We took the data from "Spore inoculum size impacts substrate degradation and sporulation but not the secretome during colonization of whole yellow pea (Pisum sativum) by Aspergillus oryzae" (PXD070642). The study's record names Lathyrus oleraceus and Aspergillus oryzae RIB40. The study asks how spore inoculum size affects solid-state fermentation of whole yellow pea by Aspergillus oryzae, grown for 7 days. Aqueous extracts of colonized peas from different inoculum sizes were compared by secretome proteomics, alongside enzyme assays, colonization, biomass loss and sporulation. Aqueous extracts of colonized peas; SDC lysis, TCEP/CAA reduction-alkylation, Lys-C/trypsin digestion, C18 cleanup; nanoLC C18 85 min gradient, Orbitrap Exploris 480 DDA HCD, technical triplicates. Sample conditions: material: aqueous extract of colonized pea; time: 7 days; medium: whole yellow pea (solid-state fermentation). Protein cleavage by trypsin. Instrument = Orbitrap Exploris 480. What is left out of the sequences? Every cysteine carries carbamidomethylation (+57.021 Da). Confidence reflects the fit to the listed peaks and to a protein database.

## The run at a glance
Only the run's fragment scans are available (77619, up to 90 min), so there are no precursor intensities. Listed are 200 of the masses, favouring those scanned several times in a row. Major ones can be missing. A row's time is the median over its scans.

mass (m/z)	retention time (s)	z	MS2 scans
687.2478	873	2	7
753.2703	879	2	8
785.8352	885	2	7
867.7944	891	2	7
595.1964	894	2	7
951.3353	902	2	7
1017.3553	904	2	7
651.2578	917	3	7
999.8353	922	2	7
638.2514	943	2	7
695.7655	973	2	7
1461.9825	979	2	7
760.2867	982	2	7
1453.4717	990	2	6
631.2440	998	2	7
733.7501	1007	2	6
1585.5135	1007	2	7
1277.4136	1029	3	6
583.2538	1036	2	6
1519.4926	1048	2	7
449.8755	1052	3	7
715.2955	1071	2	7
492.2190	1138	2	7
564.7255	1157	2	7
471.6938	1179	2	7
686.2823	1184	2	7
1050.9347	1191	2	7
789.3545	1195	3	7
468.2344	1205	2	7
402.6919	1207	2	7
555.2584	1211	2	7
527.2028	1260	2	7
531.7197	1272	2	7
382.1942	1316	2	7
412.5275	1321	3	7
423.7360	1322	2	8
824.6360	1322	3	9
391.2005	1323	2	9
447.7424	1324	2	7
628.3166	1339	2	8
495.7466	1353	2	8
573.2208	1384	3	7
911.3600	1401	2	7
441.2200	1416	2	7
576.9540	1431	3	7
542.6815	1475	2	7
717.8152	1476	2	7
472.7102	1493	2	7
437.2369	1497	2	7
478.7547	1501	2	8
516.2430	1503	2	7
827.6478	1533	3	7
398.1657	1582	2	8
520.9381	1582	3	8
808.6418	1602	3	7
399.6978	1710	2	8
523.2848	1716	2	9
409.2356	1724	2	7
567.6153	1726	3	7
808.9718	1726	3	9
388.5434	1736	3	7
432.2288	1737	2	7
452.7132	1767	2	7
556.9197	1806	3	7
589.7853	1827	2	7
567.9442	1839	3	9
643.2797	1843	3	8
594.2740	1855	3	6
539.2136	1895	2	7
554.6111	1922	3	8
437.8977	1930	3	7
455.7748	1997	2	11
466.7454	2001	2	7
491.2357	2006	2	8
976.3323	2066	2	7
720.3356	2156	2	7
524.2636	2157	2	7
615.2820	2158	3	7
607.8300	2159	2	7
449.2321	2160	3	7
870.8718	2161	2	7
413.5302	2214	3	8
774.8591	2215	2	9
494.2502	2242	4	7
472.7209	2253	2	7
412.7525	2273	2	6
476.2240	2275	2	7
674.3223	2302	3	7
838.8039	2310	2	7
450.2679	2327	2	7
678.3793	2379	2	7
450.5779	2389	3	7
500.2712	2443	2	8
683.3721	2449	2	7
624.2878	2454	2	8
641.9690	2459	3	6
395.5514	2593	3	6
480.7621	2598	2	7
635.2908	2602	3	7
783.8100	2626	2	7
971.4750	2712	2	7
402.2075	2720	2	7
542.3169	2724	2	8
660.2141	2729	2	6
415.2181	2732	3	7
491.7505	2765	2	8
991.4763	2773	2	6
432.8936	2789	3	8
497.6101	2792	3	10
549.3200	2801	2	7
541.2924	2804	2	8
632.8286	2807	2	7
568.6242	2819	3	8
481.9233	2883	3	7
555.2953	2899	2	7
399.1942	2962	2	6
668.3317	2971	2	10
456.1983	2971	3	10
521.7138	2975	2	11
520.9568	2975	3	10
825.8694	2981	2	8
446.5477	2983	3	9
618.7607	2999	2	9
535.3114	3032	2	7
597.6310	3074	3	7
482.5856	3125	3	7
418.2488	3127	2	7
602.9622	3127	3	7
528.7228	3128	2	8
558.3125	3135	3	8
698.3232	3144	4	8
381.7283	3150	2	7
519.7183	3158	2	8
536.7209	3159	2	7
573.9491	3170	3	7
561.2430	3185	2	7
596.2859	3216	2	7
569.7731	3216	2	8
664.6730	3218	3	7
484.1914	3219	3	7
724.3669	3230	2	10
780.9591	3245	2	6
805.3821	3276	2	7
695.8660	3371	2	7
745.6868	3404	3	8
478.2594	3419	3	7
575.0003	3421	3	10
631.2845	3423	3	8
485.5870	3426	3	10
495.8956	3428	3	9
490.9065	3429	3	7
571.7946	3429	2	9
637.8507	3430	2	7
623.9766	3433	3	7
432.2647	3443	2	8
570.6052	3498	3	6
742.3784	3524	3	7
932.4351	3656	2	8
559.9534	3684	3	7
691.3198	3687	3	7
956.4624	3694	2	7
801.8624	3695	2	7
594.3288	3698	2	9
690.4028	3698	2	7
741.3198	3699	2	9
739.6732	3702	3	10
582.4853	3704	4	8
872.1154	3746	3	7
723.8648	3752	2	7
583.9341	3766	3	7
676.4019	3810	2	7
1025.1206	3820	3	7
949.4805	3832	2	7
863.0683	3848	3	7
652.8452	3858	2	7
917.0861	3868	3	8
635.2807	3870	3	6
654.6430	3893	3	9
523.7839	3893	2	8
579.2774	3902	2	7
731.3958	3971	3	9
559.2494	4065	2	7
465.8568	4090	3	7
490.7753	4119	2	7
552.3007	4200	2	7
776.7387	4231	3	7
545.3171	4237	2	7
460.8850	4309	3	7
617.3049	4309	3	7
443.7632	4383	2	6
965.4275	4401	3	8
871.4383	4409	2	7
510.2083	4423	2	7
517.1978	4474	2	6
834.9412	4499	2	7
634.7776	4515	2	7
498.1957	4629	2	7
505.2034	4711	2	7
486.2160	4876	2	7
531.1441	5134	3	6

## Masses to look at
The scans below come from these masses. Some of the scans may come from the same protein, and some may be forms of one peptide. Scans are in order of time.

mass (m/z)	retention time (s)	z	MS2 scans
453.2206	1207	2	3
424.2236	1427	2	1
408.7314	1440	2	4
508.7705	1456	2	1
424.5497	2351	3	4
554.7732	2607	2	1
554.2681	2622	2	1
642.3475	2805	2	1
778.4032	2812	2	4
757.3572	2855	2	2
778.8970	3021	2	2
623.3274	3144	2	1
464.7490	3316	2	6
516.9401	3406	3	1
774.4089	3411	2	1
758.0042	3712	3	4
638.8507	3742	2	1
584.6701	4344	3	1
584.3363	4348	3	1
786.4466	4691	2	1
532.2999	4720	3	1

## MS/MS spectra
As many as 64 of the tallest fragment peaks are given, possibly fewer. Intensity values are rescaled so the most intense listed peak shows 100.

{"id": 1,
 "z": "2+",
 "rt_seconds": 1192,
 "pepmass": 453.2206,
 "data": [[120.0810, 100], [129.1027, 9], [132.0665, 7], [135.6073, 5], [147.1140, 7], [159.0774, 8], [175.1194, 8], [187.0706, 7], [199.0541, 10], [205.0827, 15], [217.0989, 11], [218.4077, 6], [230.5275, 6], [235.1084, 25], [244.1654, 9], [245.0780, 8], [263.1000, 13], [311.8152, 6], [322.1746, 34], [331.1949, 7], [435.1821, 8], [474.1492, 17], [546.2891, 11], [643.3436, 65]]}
Labelled peaks: y1 +K 147.1140, y2 +P 244.1654, y3 +S 331.1949, y5 +NT 546.2891, y6 +P 643.3436, y6^2+ 322.1746, b2 +FD 263.1000, y1-H2O 129.1027, a2 235.1084, immonium F 120.0810
Proposed sequence: FDPNTSPK (0.99)

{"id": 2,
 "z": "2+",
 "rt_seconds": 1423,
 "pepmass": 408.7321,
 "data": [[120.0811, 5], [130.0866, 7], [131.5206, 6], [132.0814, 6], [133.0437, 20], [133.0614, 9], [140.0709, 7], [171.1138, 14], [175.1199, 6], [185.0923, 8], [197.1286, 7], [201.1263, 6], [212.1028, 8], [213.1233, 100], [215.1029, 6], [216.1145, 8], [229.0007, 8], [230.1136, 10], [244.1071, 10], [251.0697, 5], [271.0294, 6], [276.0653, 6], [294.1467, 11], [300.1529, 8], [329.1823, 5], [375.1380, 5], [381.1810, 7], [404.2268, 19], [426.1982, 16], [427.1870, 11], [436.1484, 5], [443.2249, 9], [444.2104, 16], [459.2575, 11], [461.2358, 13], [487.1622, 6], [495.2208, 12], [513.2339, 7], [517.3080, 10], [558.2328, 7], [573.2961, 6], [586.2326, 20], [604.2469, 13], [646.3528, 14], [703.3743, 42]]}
Labelled peaks: y1 +R 175.1199, y4 +AAS 404.2268, y5 +I 517.3080, y6 +E 646.3528, y7 +G 703.3743, b2 +IG 171.1138, b3 +E 300.1529, AAS-H2O internal 212.1028, AAS internal 230.1136
Proposed sequence: IGEIAASR (0.99)

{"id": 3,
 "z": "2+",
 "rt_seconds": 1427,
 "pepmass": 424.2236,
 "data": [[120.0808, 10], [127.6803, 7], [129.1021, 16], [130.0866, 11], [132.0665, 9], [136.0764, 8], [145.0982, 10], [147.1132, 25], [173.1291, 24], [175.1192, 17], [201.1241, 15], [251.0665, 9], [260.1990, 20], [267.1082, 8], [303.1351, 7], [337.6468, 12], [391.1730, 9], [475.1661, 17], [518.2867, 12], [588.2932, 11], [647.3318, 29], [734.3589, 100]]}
Labelled peaks: y1 +K 147.1132, y2 +I 260.1990, y4 +EE 518.2867, y5 +E 647.3318, y6 +S 734.3589, b2 +LS 201.1241, y1-H2O 129.1021, y1-NH3 130.0866, a2 173.1291, SEEE internal 475.1661
Proposed sequence: LSEEEIK (0.98)

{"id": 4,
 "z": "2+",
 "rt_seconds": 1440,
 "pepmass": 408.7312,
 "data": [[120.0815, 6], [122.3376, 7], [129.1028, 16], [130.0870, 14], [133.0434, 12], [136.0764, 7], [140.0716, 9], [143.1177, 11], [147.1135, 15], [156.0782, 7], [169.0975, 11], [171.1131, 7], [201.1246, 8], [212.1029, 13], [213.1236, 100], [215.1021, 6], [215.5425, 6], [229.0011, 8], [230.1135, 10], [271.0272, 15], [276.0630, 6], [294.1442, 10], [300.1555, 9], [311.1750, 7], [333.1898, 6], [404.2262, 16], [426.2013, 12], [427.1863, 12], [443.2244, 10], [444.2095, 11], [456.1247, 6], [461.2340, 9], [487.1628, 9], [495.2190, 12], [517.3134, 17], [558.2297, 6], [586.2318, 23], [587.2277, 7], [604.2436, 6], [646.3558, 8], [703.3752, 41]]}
Same precursor as scan 2 and at about the same time. Shared peaks include that scan's b2, b3, y4, y5, y6 and y7.
Labelled peaks: y3 +ASR 333.1898, y4 +A 404.2262, y5 +I 517.3134, y6 +E 646.3558, y7 +G 703.3752, b2 +IG 171.1131, b3 +E 300.1555, a2 143.1177, AAS-H2O internal 212.1029, AAS internal 230.1135
Proposed sequence: IGEIAASR (0.98)

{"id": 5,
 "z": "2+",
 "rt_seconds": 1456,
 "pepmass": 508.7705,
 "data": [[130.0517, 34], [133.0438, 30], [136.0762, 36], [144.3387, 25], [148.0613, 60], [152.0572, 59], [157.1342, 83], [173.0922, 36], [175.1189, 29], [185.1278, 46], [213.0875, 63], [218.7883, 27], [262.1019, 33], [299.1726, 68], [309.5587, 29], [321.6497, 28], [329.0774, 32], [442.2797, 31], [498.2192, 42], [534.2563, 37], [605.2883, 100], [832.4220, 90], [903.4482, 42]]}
Labelled peaks: y5 534.2563, y6 +A 605.2883, y8 +NI 832.4220, y9 +A 903.4482, b2 +LA 185.1278, b3 +N 299.1726, a2 157.1342
Proposed sequence: LANIANTGDK (0.90)

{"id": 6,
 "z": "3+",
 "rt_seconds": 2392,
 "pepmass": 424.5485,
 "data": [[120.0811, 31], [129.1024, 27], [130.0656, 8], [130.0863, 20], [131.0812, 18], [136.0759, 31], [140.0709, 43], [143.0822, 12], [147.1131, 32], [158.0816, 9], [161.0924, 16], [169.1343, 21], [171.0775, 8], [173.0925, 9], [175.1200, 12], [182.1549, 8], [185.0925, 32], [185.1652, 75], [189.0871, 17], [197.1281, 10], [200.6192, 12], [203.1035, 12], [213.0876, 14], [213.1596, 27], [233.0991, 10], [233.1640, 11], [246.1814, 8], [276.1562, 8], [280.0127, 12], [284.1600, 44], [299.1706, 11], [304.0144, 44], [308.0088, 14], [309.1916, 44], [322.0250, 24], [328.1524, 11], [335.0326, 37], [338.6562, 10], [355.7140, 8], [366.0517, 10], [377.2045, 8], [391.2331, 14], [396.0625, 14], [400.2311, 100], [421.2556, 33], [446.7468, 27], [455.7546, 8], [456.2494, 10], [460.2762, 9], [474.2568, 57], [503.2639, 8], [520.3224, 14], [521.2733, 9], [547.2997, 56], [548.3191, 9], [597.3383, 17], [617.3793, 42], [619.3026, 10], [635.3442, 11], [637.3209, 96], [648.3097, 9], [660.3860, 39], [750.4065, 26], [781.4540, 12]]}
Labelled peaks: y1 +K 147.1131, y2 +V 246.1814, y4 +DV 460.2762, y5 +H 597.3383, y5^2+ 299.1706, y6^2+ +L 355.7140, y7 +A 781.4540, y7^2+ 391.2331, y8^2+ +E 455.7546, y9^2+ +M 521.2733, y1-H2O 129.1024, y1-NH3 130.0863, y8-H2O^2+ 446.7468, b2-H2O 213.0876, a2 203.1035
Proposed sequence: ETMEALHDVVK (0.90)
Probable second peptide in the scan: VLYPTEK [z=2] - b2 213.1596, y2 276.1562, y3 377.2045, y4 474.2568, y5 637.3209, y6 750.4065

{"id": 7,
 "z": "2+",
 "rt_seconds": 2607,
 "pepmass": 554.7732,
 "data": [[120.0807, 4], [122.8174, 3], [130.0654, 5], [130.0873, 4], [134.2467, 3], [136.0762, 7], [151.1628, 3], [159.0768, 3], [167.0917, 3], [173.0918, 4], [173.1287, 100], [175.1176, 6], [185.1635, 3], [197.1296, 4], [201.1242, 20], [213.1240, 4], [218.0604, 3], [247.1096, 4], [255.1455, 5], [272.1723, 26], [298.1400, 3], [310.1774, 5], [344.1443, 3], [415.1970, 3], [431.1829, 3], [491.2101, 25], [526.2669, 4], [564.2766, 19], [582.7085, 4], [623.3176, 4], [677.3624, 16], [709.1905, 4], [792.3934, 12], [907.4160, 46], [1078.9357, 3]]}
Labelled peaks: y1 +R 175.1176, y2 +P 272.1723, y4 +YE 564.2766, y5 +L 677.3624, y6 +D 792.3934, y7 +D 907.4160, b2 +SI 201.1242, b4 +DD 431.1829, y2-NH3 255.1455, b3-H2O 298.1400, a2 173.1287, IDD internal 344.1443, immonium Y 136.0762
Proposed sequence: SIDDLYEPR selected as M+1 (0.99)

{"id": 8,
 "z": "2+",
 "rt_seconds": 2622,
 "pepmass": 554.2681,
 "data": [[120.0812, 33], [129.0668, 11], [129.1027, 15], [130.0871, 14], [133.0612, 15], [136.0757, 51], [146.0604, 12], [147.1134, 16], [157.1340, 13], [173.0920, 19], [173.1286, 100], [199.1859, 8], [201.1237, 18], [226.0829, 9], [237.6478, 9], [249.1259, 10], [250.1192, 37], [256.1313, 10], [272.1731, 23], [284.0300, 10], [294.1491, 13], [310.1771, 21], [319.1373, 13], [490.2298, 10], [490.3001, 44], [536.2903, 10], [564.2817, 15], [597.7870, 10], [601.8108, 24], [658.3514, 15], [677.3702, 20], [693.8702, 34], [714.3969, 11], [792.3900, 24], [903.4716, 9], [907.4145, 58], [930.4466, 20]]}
Labelled peaks: y2 +PR 272.1731, y4 +YE 564.2817, y5 +L 677.3702, y6 +D 792.3900, y7 +D 907.4145, b2 +SI 201.1237, a2 173.1286, immonium Y 136.0757
Proposed sequence: SIDDLYEPR (0.99)

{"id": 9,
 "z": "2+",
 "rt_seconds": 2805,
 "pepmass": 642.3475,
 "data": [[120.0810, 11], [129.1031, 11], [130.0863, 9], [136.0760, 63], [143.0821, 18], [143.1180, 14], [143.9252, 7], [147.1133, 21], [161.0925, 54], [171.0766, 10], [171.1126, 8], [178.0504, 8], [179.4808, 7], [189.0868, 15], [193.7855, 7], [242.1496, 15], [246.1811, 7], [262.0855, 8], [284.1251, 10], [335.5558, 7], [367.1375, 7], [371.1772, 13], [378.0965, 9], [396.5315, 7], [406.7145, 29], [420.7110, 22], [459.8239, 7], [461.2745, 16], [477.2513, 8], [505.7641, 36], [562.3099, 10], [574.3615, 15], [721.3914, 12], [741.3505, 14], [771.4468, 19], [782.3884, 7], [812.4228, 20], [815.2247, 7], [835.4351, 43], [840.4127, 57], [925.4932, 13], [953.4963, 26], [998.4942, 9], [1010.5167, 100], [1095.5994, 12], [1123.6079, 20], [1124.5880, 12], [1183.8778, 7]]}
Labelled peaks: y2 +AA 161.0925, b8 741.3505, b8^2+ 371.1772, b9 +V 840.4127, b9^2+ 420.7110, b10 +I 953.4963, b10^2+ 477.2513, b11 +G 1010.5167, b11^2+ 505.7641, b12 +I 1123.6079, b12^2+ 562.3099, y2-H2O 143.0821, a9 812.4228, IG-CO internal 143.1180, IG internal 171.1126, GIA internal 242.1496
Proposed sequence: AGARPACGVIGIAA (0.75)

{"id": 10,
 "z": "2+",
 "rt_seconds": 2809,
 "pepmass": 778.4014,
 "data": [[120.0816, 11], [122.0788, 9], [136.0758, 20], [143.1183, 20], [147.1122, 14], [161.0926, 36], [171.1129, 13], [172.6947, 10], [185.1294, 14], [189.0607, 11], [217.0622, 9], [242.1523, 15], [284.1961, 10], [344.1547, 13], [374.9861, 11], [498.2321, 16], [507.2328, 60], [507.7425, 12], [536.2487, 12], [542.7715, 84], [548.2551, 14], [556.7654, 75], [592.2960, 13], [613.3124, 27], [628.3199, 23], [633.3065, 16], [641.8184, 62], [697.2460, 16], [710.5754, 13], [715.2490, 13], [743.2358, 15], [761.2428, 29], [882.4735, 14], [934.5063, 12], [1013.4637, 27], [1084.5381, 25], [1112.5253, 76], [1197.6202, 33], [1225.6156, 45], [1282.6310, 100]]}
Labelled peaks: y2 +AA 161.0926, b4 344.1547, b7 +GAR 628.3199, b11 1013.4637, b11^2+ 507.2328, b12 +V 1112.5253, b12^2+ 556.7654, b13 +I 1225.6156, b13^2+ 613.3124, b14 +G 1282.6310, b14^2+ 641.8184, b11-H2O^2+ 498.2321, b12-NH3^2+ 548.2551, b14-NH3^2+ 633.3065, a12 1084.5381, a13 1197.6202, IG-CO internal 143.1183, IG internal 171.1129, IA internal 185.1294, GIA internal 242.1523, IGI internal 284.1961
Proposed sequence: TGNAGARPACGVIGIAA (0.90)

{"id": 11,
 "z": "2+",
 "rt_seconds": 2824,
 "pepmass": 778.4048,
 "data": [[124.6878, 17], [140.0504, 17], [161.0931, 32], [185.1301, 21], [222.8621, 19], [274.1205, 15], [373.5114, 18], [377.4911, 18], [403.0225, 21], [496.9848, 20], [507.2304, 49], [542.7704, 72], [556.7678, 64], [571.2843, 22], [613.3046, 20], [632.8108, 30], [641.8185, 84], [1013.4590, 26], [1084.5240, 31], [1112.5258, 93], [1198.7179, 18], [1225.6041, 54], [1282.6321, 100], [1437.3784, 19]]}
The same precursor as scan 10 and at about the same time. The peaks in common include scan 10's b11^2+, b12, b12^2+, b13, b13^2+, b14, b14^2+ and y2.
Labelled peaks: y2 +AA 161.0931, b11 1013.4590, b11^2+ 507.2304, b12 +V 1112.5258, b12^2+ 556.7678, b13 +I 1225.6041, b13^2+ 613.3046, b14 +G 1282.6321, b14^2+ 641.8185, b14-H2O^2+ 632.8108, a12 1084.5240, IA internal 185.1301
Proposed sequence: TGNAGARPACGVIGIAA (0.90)

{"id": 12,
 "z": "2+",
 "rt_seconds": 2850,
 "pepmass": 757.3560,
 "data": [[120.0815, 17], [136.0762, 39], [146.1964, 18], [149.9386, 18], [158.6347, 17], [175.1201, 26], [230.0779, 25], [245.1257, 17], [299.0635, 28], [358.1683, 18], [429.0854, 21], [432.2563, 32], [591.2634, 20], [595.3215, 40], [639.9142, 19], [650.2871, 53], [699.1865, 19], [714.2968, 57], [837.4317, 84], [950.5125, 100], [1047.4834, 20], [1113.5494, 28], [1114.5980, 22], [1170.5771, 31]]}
Labelled peaks: y1 +R 175.1201, y4 +GLS 432.2563, y5 +Y 595.3215, y7 +NQ 837.4317, y8 +L 950.5125, y9 +Y 1113.5494, y10 +G 1170.5771, b2 +DN 230.0779, y2-NH3 245.1257, immonium Y 136.0762
Proposed sequence: DNNGYLNQYGLSR (0.99)

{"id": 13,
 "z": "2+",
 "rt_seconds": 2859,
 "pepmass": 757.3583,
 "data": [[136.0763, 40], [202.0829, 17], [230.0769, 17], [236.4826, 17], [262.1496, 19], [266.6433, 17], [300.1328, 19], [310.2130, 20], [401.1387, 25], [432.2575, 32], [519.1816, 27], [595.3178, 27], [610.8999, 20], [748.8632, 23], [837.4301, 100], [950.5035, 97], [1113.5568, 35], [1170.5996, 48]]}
Same precursor as scan 12 and at about the same time. The peaks in common include scan 12's b2, y4, y5, y7, y8, y9 and y10.
Labelled peaks: y2 +SR 262.1496, y4 +GL 432.2575, y5 +Y 595.3178, y7 +NQ 837.4301, y8 +L 950.5035, y9 +Y 1113.5568, y10 +G 1170.5996, b2 +DN 230.0769, b4 +NG 401.1387, a2 202.0829, immonium Y 136.0763
Proposed sequence: DNNGYLNQYGLSR (0.99)

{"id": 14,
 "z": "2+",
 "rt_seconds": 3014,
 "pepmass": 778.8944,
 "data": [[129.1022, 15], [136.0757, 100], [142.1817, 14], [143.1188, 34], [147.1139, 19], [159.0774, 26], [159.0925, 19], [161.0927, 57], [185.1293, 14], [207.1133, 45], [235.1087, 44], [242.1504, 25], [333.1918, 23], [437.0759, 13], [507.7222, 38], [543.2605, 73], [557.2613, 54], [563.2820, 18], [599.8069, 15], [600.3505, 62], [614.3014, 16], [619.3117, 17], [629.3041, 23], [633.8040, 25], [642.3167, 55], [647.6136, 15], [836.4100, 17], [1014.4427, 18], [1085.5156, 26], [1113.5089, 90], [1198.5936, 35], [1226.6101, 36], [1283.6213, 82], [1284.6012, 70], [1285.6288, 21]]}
Compared with scan 11, the neutral mass is about 0.98 Da heavier. Recurring here: scan 11's y2. Moved by the same mass, divided by the ion's charge: scan 11's b11 to 1014.4427, b11^2+ to 507.7222, b12 to 1113.5089, b12^2+ to 557.2613, b13 to 1226.6101.
Labelled peaks: y2 +AA 161.0927, b2 +TG 159.0774, b7 629.3041, b11 1014.4427, b11^2+ 507.7222, b12 +V 1113.5089, b12^2+ 557.2613, b13 +I 1226.6101, b14 +G 1283.6213, b14^2+ 642.3167, b14-NH3^2+ 633.8040, a12 1085.5156, IA internal 185.1293, GIA internal 242.1504
Proposed sequence: TGN[Deamidated]AGARPACGVIGIAA (0.85)

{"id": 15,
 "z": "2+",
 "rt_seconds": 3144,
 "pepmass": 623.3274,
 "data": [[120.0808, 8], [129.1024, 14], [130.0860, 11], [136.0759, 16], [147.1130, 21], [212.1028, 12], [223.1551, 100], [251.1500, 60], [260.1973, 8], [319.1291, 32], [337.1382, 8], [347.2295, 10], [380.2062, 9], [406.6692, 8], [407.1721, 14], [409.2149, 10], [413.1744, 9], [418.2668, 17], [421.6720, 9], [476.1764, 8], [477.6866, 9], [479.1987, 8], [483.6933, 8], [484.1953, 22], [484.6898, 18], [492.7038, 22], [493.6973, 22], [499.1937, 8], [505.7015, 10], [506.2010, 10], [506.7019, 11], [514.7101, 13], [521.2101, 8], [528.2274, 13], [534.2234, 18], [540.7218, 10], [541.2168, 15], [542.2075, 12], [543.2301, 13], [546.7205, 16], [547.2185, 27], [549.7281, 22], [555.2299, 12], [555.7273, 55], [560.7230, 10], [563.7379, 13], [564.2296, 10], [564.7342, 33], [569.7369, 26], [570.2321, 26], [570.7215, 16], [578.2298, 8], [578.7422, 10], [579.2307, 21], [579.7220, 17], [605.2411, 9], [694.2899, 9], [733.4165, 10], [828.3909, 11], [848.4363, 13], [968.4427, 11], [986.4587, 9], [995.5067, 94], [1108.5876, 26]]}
Labelled peaks: y1 +K 147.1130, y2 +L 260.1973, y3 +S 347.2295, y4 +A 418.2668, y7 +SID 733.4165, y8 +D 848.4363, y9 +F 995.5067, y10 +I 1108.5876, b2 +HI 251.1500, b7 828.3909, b9 +AS 986.4587, y1-H2O 129.1024, y1-NH3 130.0860, b3-H2O 380.2062, b9-H2O 968.4427, a2 223.1551, immonium F 120.0808
Proposed sequence: HIFDSIDASLK (0.99)

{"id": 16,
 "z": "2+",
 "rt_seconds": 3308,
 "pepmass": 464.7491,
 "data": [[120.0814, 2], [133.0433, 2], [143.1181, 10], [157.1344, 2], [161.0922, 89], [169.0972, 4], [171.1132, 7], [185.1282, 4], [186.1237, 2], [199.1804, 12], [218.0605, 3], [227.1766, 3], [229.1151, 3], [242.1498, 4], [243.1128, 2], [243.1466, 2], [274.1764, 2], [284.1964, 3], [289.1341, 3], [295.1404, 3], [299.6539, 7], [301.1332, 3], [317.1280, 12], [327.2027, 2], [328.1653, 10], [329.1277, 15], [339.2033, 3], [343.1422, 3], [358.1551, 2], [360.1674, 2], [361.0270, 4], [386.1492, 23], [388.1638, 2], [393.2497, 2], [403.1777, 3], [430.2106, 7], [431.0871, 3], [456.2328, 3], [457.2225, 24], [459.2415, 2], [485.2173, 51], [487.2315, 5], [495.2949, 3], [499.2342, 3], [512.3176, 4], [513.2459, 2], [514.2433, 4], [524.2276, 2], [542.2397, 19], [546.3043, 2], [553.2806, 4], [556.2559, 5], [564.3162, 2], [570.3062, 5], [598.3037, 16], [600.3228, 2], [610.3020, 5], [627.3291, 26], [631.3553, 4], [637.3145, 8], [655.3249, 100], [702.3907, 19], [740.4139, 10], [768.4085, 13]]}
Compared with scan 10, this peptide measures about 627.30 Da lighter. The peaks in common include scan 10's y2. Shifted by that mass: that scan's b11 to 386.1492 (b4 here), b12 to 485.2173 (b5 here), b13 to 598.3037 (b6 here), b14 to 655.3249 (b7 here).
Labelled peaks: y2 +AA 161.0922, y3 +I 274.1764, b2 +PA 169.0972, b3 +C 329.1277, b4 +G 386.1492, b5 +V 485.2173, b6 +I 598.3037, b7 +G 655.3249, b8 +I 768.4085, b7-H2O 637.3145, a3 301.1332, a4 358.1551, a5 457.2225, a6 570.3062, a7 627.3291, a8 740.4139, precursor-NH3^2+ 456.2328, IG-CO internal 143.1181, IA-CO internal 157.1344, IG internal 171.1132, IA internal 185.1282, CG internal 218.0605, GIA internal 242.1498, IGI internal 284.1964, CGV internal 317.1280, GVIG internal 327.2027, ACGV internal 388.1638, CGVI internal 430.2106, immonium C(cam) 133.0433
Proposed sequence: PACGVIGIAA (0.99)

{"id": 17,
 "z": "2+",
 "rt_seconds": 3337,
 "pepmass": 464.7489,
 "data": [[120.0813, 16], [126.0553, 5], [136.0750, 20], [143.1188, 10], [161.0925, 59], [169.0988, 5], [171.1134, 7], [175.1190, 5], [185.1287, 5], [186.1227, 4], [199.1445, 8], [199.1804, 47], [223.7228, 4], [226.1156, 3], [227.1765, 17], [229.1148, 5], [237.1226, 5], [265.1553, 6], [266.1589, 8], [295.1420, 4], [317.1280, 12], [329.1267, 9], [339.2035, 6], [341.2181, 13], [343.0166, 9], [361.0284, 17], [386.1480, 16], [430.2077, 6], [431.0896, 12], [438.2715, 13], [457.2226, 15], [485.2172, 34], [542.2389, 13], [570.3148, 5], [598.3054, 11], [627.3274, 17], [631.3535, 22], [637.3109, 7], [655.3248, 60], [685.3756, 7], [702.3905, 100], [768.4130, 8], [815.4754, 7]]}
The same precursor as scan 16 and at about the same time. Recurring here: that scan's b2, b3, b4, b5, b6, b7, b8 and y2.
Labelled peaks: y2 +AA 161.0925, b2 +PA 169.0988, b3 +C 329.1267, b4 +G 386.1480, b5 +V 485.2172, b6 +I 598.3054, b7 +G 655.3248, b8 +I 768.4130, b7-H2O 637.3109, a5 457.2226, a7 627.3274, CGV internal 317.1280
Proposed sequence: PACGVIGIAA (0.99)

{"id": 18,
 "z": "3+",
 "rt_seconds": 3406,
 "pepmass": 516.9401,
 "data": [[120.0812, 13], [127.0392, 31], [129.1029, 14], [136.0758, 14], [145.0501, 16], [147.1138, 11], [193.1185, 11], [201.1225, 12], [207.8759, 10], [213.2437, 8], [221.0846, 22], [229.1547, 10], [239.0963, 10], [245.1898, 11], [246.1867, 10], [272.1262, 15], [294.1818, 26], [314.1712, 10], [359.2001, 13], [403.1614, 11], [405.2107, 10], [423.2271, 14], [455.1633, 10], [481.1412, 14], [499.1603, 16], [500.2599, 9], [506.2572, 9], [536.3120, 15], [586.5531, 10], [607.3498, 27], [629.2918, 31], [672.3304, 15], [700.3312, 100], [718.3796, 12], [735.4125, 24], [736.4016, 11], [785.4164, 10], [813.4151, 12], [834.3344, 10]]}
Labelled peaks: y1 +K 147.1138, y2 +F 294.1818, y3 +E 423.2271, y4 +I 536.3120, y5 +A 607.3498, y6 +Q 735.4125, b5 629.2918, b6 +A 700.3312, b7 +I 813.4151, y1-H2O 129.1029, y6-NH3 718.3796, y6-H2O^2+ 359.2001, a7 785.4164, EAI internal 314.1712, immonium F 120.0812
Proposed sequence: ERVDEAIQAIEFK selected as M+1 (0.99)

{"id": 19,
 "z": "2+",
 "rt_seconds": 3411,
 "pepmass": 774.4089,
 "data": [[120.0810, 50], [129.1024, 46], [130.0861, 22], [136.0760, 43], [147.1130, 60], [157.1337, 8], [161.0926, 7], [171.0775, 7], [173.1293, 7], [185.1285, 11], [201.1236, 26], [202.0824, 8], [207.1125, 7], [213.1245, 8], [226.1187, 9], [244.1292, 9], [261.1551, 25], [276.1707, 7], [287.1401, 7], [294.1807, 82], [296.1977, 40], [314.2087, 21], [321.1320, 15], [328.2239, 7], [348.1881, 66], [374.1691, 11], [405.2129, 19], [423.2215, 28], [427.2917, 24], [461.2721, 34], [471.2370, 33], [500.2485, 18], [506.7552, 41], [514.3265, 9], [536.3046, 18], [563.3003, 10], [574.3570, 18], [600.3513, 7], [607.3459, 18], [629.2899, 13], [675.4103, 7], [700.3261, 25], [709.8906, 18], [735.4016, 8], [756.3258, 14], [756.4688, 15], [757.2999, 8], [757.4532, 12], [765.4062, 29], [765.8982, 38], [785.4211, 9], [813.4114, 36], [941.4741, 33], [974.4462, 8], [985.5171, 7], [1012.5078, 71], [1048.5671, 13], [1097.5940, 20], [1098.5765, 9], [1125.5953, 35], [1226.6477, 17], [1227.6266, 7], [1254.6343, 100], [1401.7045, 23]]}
Labelled peaks: y1 +K 147.1130, y2 +F 294.1807, y3 +E 423.2215, y4 +I 536.3046, y5 +A 607.3459, y6 +Q 735.4016, y9 +EAI 1048.5671, y12^2+ +RVD 709.8906, b4 500.2485, b5 +E 629.2899, b6 +A 700.3261, b7 +I 813.4114, b8 +Q 941.4741, b8^2+ 471.2370, b9 +A 1012.5078, b9^2+ 506.7552, b10 +I 1125.5953, b10^2+ 563.3003, b11 +E 1254.6343, b12 +F 1401.7045, y1-H2O 129.1024, y1-NH3 130.0861, y2-H2O 276.1707, y3-H2O 405.2129, a7 785.4211, a10 1097.5940, precursor-H2O^2+ 765.4062, precursor-NH3^2+ 765.8982, AI-CO internal 157.1337, AI internal 185.1285, immonium F 120.0810
Proposed sequence: ERVDEAIQAIEFK (0.99)

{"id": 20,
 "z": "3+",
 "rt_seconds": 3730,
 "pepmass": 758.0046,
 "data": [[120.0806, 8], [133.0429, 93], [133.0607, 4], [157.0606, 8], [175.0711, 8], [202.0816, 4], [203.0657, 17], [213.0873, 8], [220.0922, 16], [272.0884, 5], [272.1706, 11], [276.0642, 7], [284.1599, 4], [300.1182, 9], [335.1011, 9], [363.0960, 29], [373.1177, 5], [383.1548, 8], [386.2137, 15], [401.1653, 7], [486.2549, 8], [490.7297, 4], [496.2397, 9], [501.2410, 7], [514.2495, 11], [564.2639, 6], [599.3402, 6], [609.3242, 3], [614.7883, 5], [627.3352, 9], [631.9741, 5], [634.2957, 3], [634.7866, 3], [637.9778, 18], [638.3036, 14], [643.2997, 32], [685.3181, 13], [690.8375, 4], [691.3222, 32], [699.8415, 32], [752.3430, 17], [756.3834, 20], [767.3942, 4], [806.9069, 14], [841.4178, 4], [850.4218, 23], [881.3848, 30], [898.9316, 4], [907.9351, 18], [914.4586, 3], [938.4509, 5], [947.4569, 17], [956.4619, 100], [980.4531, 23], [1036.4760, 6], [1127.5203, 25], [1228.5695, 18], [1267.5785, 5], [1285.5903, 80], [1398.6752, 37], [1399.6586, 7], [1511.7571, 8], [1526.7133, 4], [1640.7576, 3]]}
Labelled peaks: none
Proposed sequence: unknown
A peptide near this m/z would explain some peaks: SDCPDSTLLGTFVENHDNPR [z=3] - b2 203.0657, y2 272.1706, b3 363.0960, y3 386.2137, y4 501.2410, y5 638.3036, y6 752.3430, y7 881.3848, y8 980.4531, y9 1127.5203, y10 1228.5695, y11 1285.5903, y12 1398.6752, y13 1511.7571

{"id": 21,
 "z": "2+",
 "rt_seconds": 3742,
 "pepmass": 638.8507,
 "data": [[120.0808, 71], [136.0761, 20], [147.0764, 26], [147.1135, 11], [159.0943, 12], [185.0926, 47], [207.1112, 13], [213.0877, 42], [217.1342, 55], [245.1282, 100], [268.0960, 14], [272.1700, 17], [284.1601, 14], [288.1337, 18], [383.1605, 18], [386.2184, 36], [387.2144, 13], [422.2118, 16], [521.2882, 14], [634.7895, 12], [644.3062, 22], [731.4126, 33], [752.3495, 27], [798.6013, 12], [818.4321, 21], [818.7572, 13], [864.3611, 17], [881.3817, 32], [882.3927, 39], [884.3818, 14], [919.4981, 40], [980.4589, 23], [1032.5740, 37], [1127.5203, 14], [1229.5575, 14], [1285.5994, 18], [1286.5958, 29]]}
Labelled peaks: y1 +K 147.1135, y4 +GMS 422.2118, y7 +PIV 731.4126, y8 +S 818.4321, y9 +T 919.4981, y10 +I 1032.5740, b2 +PF 245.1282, a2 217.1342, immonium F 120.0808
Proposed sequence: PFITSPIVGMSK (0.99)

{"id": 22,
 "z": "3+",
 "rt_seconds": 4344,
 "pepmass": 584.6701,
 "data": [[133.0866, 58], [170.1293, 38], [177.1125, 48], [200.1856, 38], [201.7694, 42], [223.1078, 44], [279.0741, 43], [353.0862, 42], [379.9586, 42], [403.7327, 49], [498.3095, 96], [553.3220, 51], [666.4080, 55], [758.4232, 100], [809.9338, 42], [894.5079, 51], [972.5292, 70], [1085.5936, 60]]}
Labelled peaks: y4 553.3220, y5 +L 666.4080, y7 +DL 894.5079, b4 498.3095, b6 +PY 758.4232, b8 +VD 972.5292, b9 +L 1085.5936
Proposed sequence: RLDLPYVDLLQIHR selected as M+1 (0.90)

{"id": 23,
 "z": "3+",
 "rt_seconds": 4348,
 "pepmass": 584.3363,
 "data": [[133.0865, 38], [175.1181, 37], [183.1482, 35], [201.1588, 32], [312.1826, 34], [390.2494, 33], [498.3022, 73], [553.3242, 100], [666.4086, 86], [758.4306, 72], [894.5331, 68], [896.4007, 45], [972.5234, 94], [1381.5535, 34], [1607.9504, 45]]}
Labelled peaks: y1 +R 175.1181, y2 +H 312.1826, y4 +QI 553.3242, y5 +L 666.4086, y6^2+ +L 390.2494, y7 +D 894.5331, b4 498.3022, b6 +PY 758.4306, b8 +VD 972.5234
Proposed sequence: RLDLPYVDLLQIHR (0.99)

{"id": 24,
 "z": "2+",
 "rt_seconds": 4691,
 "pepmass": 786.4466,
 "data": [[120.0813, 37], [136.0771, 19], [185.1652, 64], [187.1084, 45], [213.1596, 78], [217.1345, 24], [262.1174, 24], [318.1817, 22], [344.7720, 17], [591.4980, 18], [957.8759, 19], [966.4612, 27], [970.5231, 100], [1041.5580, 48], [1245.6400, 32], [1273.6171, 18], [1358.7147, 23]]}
Labelled peaks: y9 970.5231, y10 +A 1041.5580, y12 +GF 1245.6400, y13 +L 1358.7147, b2 +VL 213.1596, a2 185.1652, LGF internal 318.1817, immonium F 120.0813
Proposed sequence: VLLGFAPVDLDVGQK selected as M+1 (0.90)

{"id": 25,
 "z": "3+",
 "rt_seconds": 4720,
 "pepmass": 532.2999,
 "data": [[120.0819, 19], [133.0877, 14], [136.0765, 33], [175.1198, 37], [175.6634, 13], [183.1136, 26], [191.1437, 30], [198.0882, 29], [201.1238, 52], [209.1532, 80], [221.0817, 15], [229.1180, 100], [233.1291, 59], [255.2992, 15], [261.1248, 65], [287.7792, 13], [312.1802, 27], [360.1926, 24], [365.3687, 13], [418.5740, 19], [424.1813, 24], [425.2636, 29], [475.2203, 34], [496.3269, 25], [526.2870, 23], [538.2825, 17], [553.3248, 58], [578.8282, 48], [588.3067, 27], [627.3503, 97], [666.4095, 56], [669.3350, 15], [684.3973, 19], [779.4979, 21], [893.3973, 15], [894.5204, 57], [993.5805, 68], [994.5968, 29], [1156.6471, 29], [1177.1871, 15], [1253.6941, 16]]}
Relative to scan 23, the neutral mass is about 156.11 Da lighter. Recurring here: that scan's y1, y2, y4, y5 and y7.
Labelled peaks: y1 +R 175.1198, y2 +H 312.1802, y3 +I 425.2636, y4 +Q 553.3248, y5 +L 666.4095, y6 +L 779.4979, y7 +D 894.5204, y8 +V 993.5805, y9 +Y 1156.6471, y9^2+ 578.8282, y10 +P 1253.6941, y10^2+ 627.3503, y10^3+ 418.5740, b2 +LD 229.1180, a2 201.1238, PY-CO internal 233.1291, PY internal 261.1248, PYV internal 360.1926, PYVD internal 475.2203, PYVDL internal 588.3067, immonium Y 136.0765
Proposed sequence: LDLPYVDLLQIHR (0.99)

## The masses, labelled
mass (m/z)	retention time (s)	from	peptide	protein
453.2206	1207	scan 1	FDPNTSPK	DNA, SC111 (Q2U7I7)
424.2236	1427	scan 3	LSEEEIK	DNA, SC111 (Q2U7I7)
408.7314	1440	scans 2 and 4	IGEIAASR	DNA, SC111 (Q2U7I7)
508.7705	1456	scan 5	LANIANTGDK	beta-glucosidase (Q2USQ4)
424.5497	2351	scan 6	ETMEALHDVVK	DNA, SC111 (Q2U7I7)
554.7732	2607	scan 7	SIDDLYEPR selected as M+1	DNA, SC111 (Q2U7I7)
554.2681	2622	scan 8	SIDDLYEPR	DNA, SC111 (Q2U7I7)
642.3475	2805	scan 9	AGARPACGVIGIAA (uncertain)	sodC, if the peptide is right
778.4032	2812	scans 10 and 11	TGNAGARPACGVIGIAA	sodC
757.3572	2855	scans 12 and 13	DNNGYLNQYGLSR	DNA, SC111 (Q2U7I7)
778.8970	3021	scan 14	TGN[Deamidated]AGARPACGVIGIAA	sodC
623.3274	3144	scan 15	HIFDSIDASLK	DNA, SC111 (Q2U7I7)
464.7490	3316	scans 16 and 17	PACGVIGIAA	sodC
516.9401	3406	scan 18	ERVDEAIQAIEFK selected as M+1	DNA, SC111 (Q2U7I7)
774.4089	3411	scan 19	ERVDEAIQAIEFK	DNA, SC111 (Q2U7I7)
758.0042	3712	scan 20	unknown	-
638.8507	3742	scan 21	PFITSPIVGMSK	DNA, SC111 (Q2U7I7)
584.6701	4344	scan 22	RLDLPYVDLLQIHR selected as M+1	DNA, SC111 (Q2U7I7)
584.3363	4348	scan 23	RLDLPYVDLLQIHR	DNA, SC111 (Q2U7I7)
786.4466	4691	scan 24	VLLGFAPVDLDVGQK selected as M+1	beta-glucosidase (Q2USQ4)
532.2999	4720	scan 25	LDLPYVDLLQIHR	DNA, SC111 (Q2U7I7)

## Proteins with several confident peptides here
- Scans 1, 2, 3, 4, 6, 7, 8, 12, 13, 15, 18, 19, 21, 22, 23 and 25: 11 peptides of DNA, SC111 (AO090701000824, Q2U7I7). These scans cover residues 109-121, 123-166, 273-280, 296-307 and 309-337 of its 343 residues.
- Scans 5 and 24: 2 peptides of beta-glucosidase (AO090005000337, Q2USQ4). These scans cover residues 373-382 and 664-678 of its 726 residues.
- Scans 10, 11, 14, 16 and 17: 2 peptides of Superoxide dismutase [Cu-Zn] (sodC, Q877B5). These scans cover residues 138-154 of its 154 residues. Scan 9 may belong here too.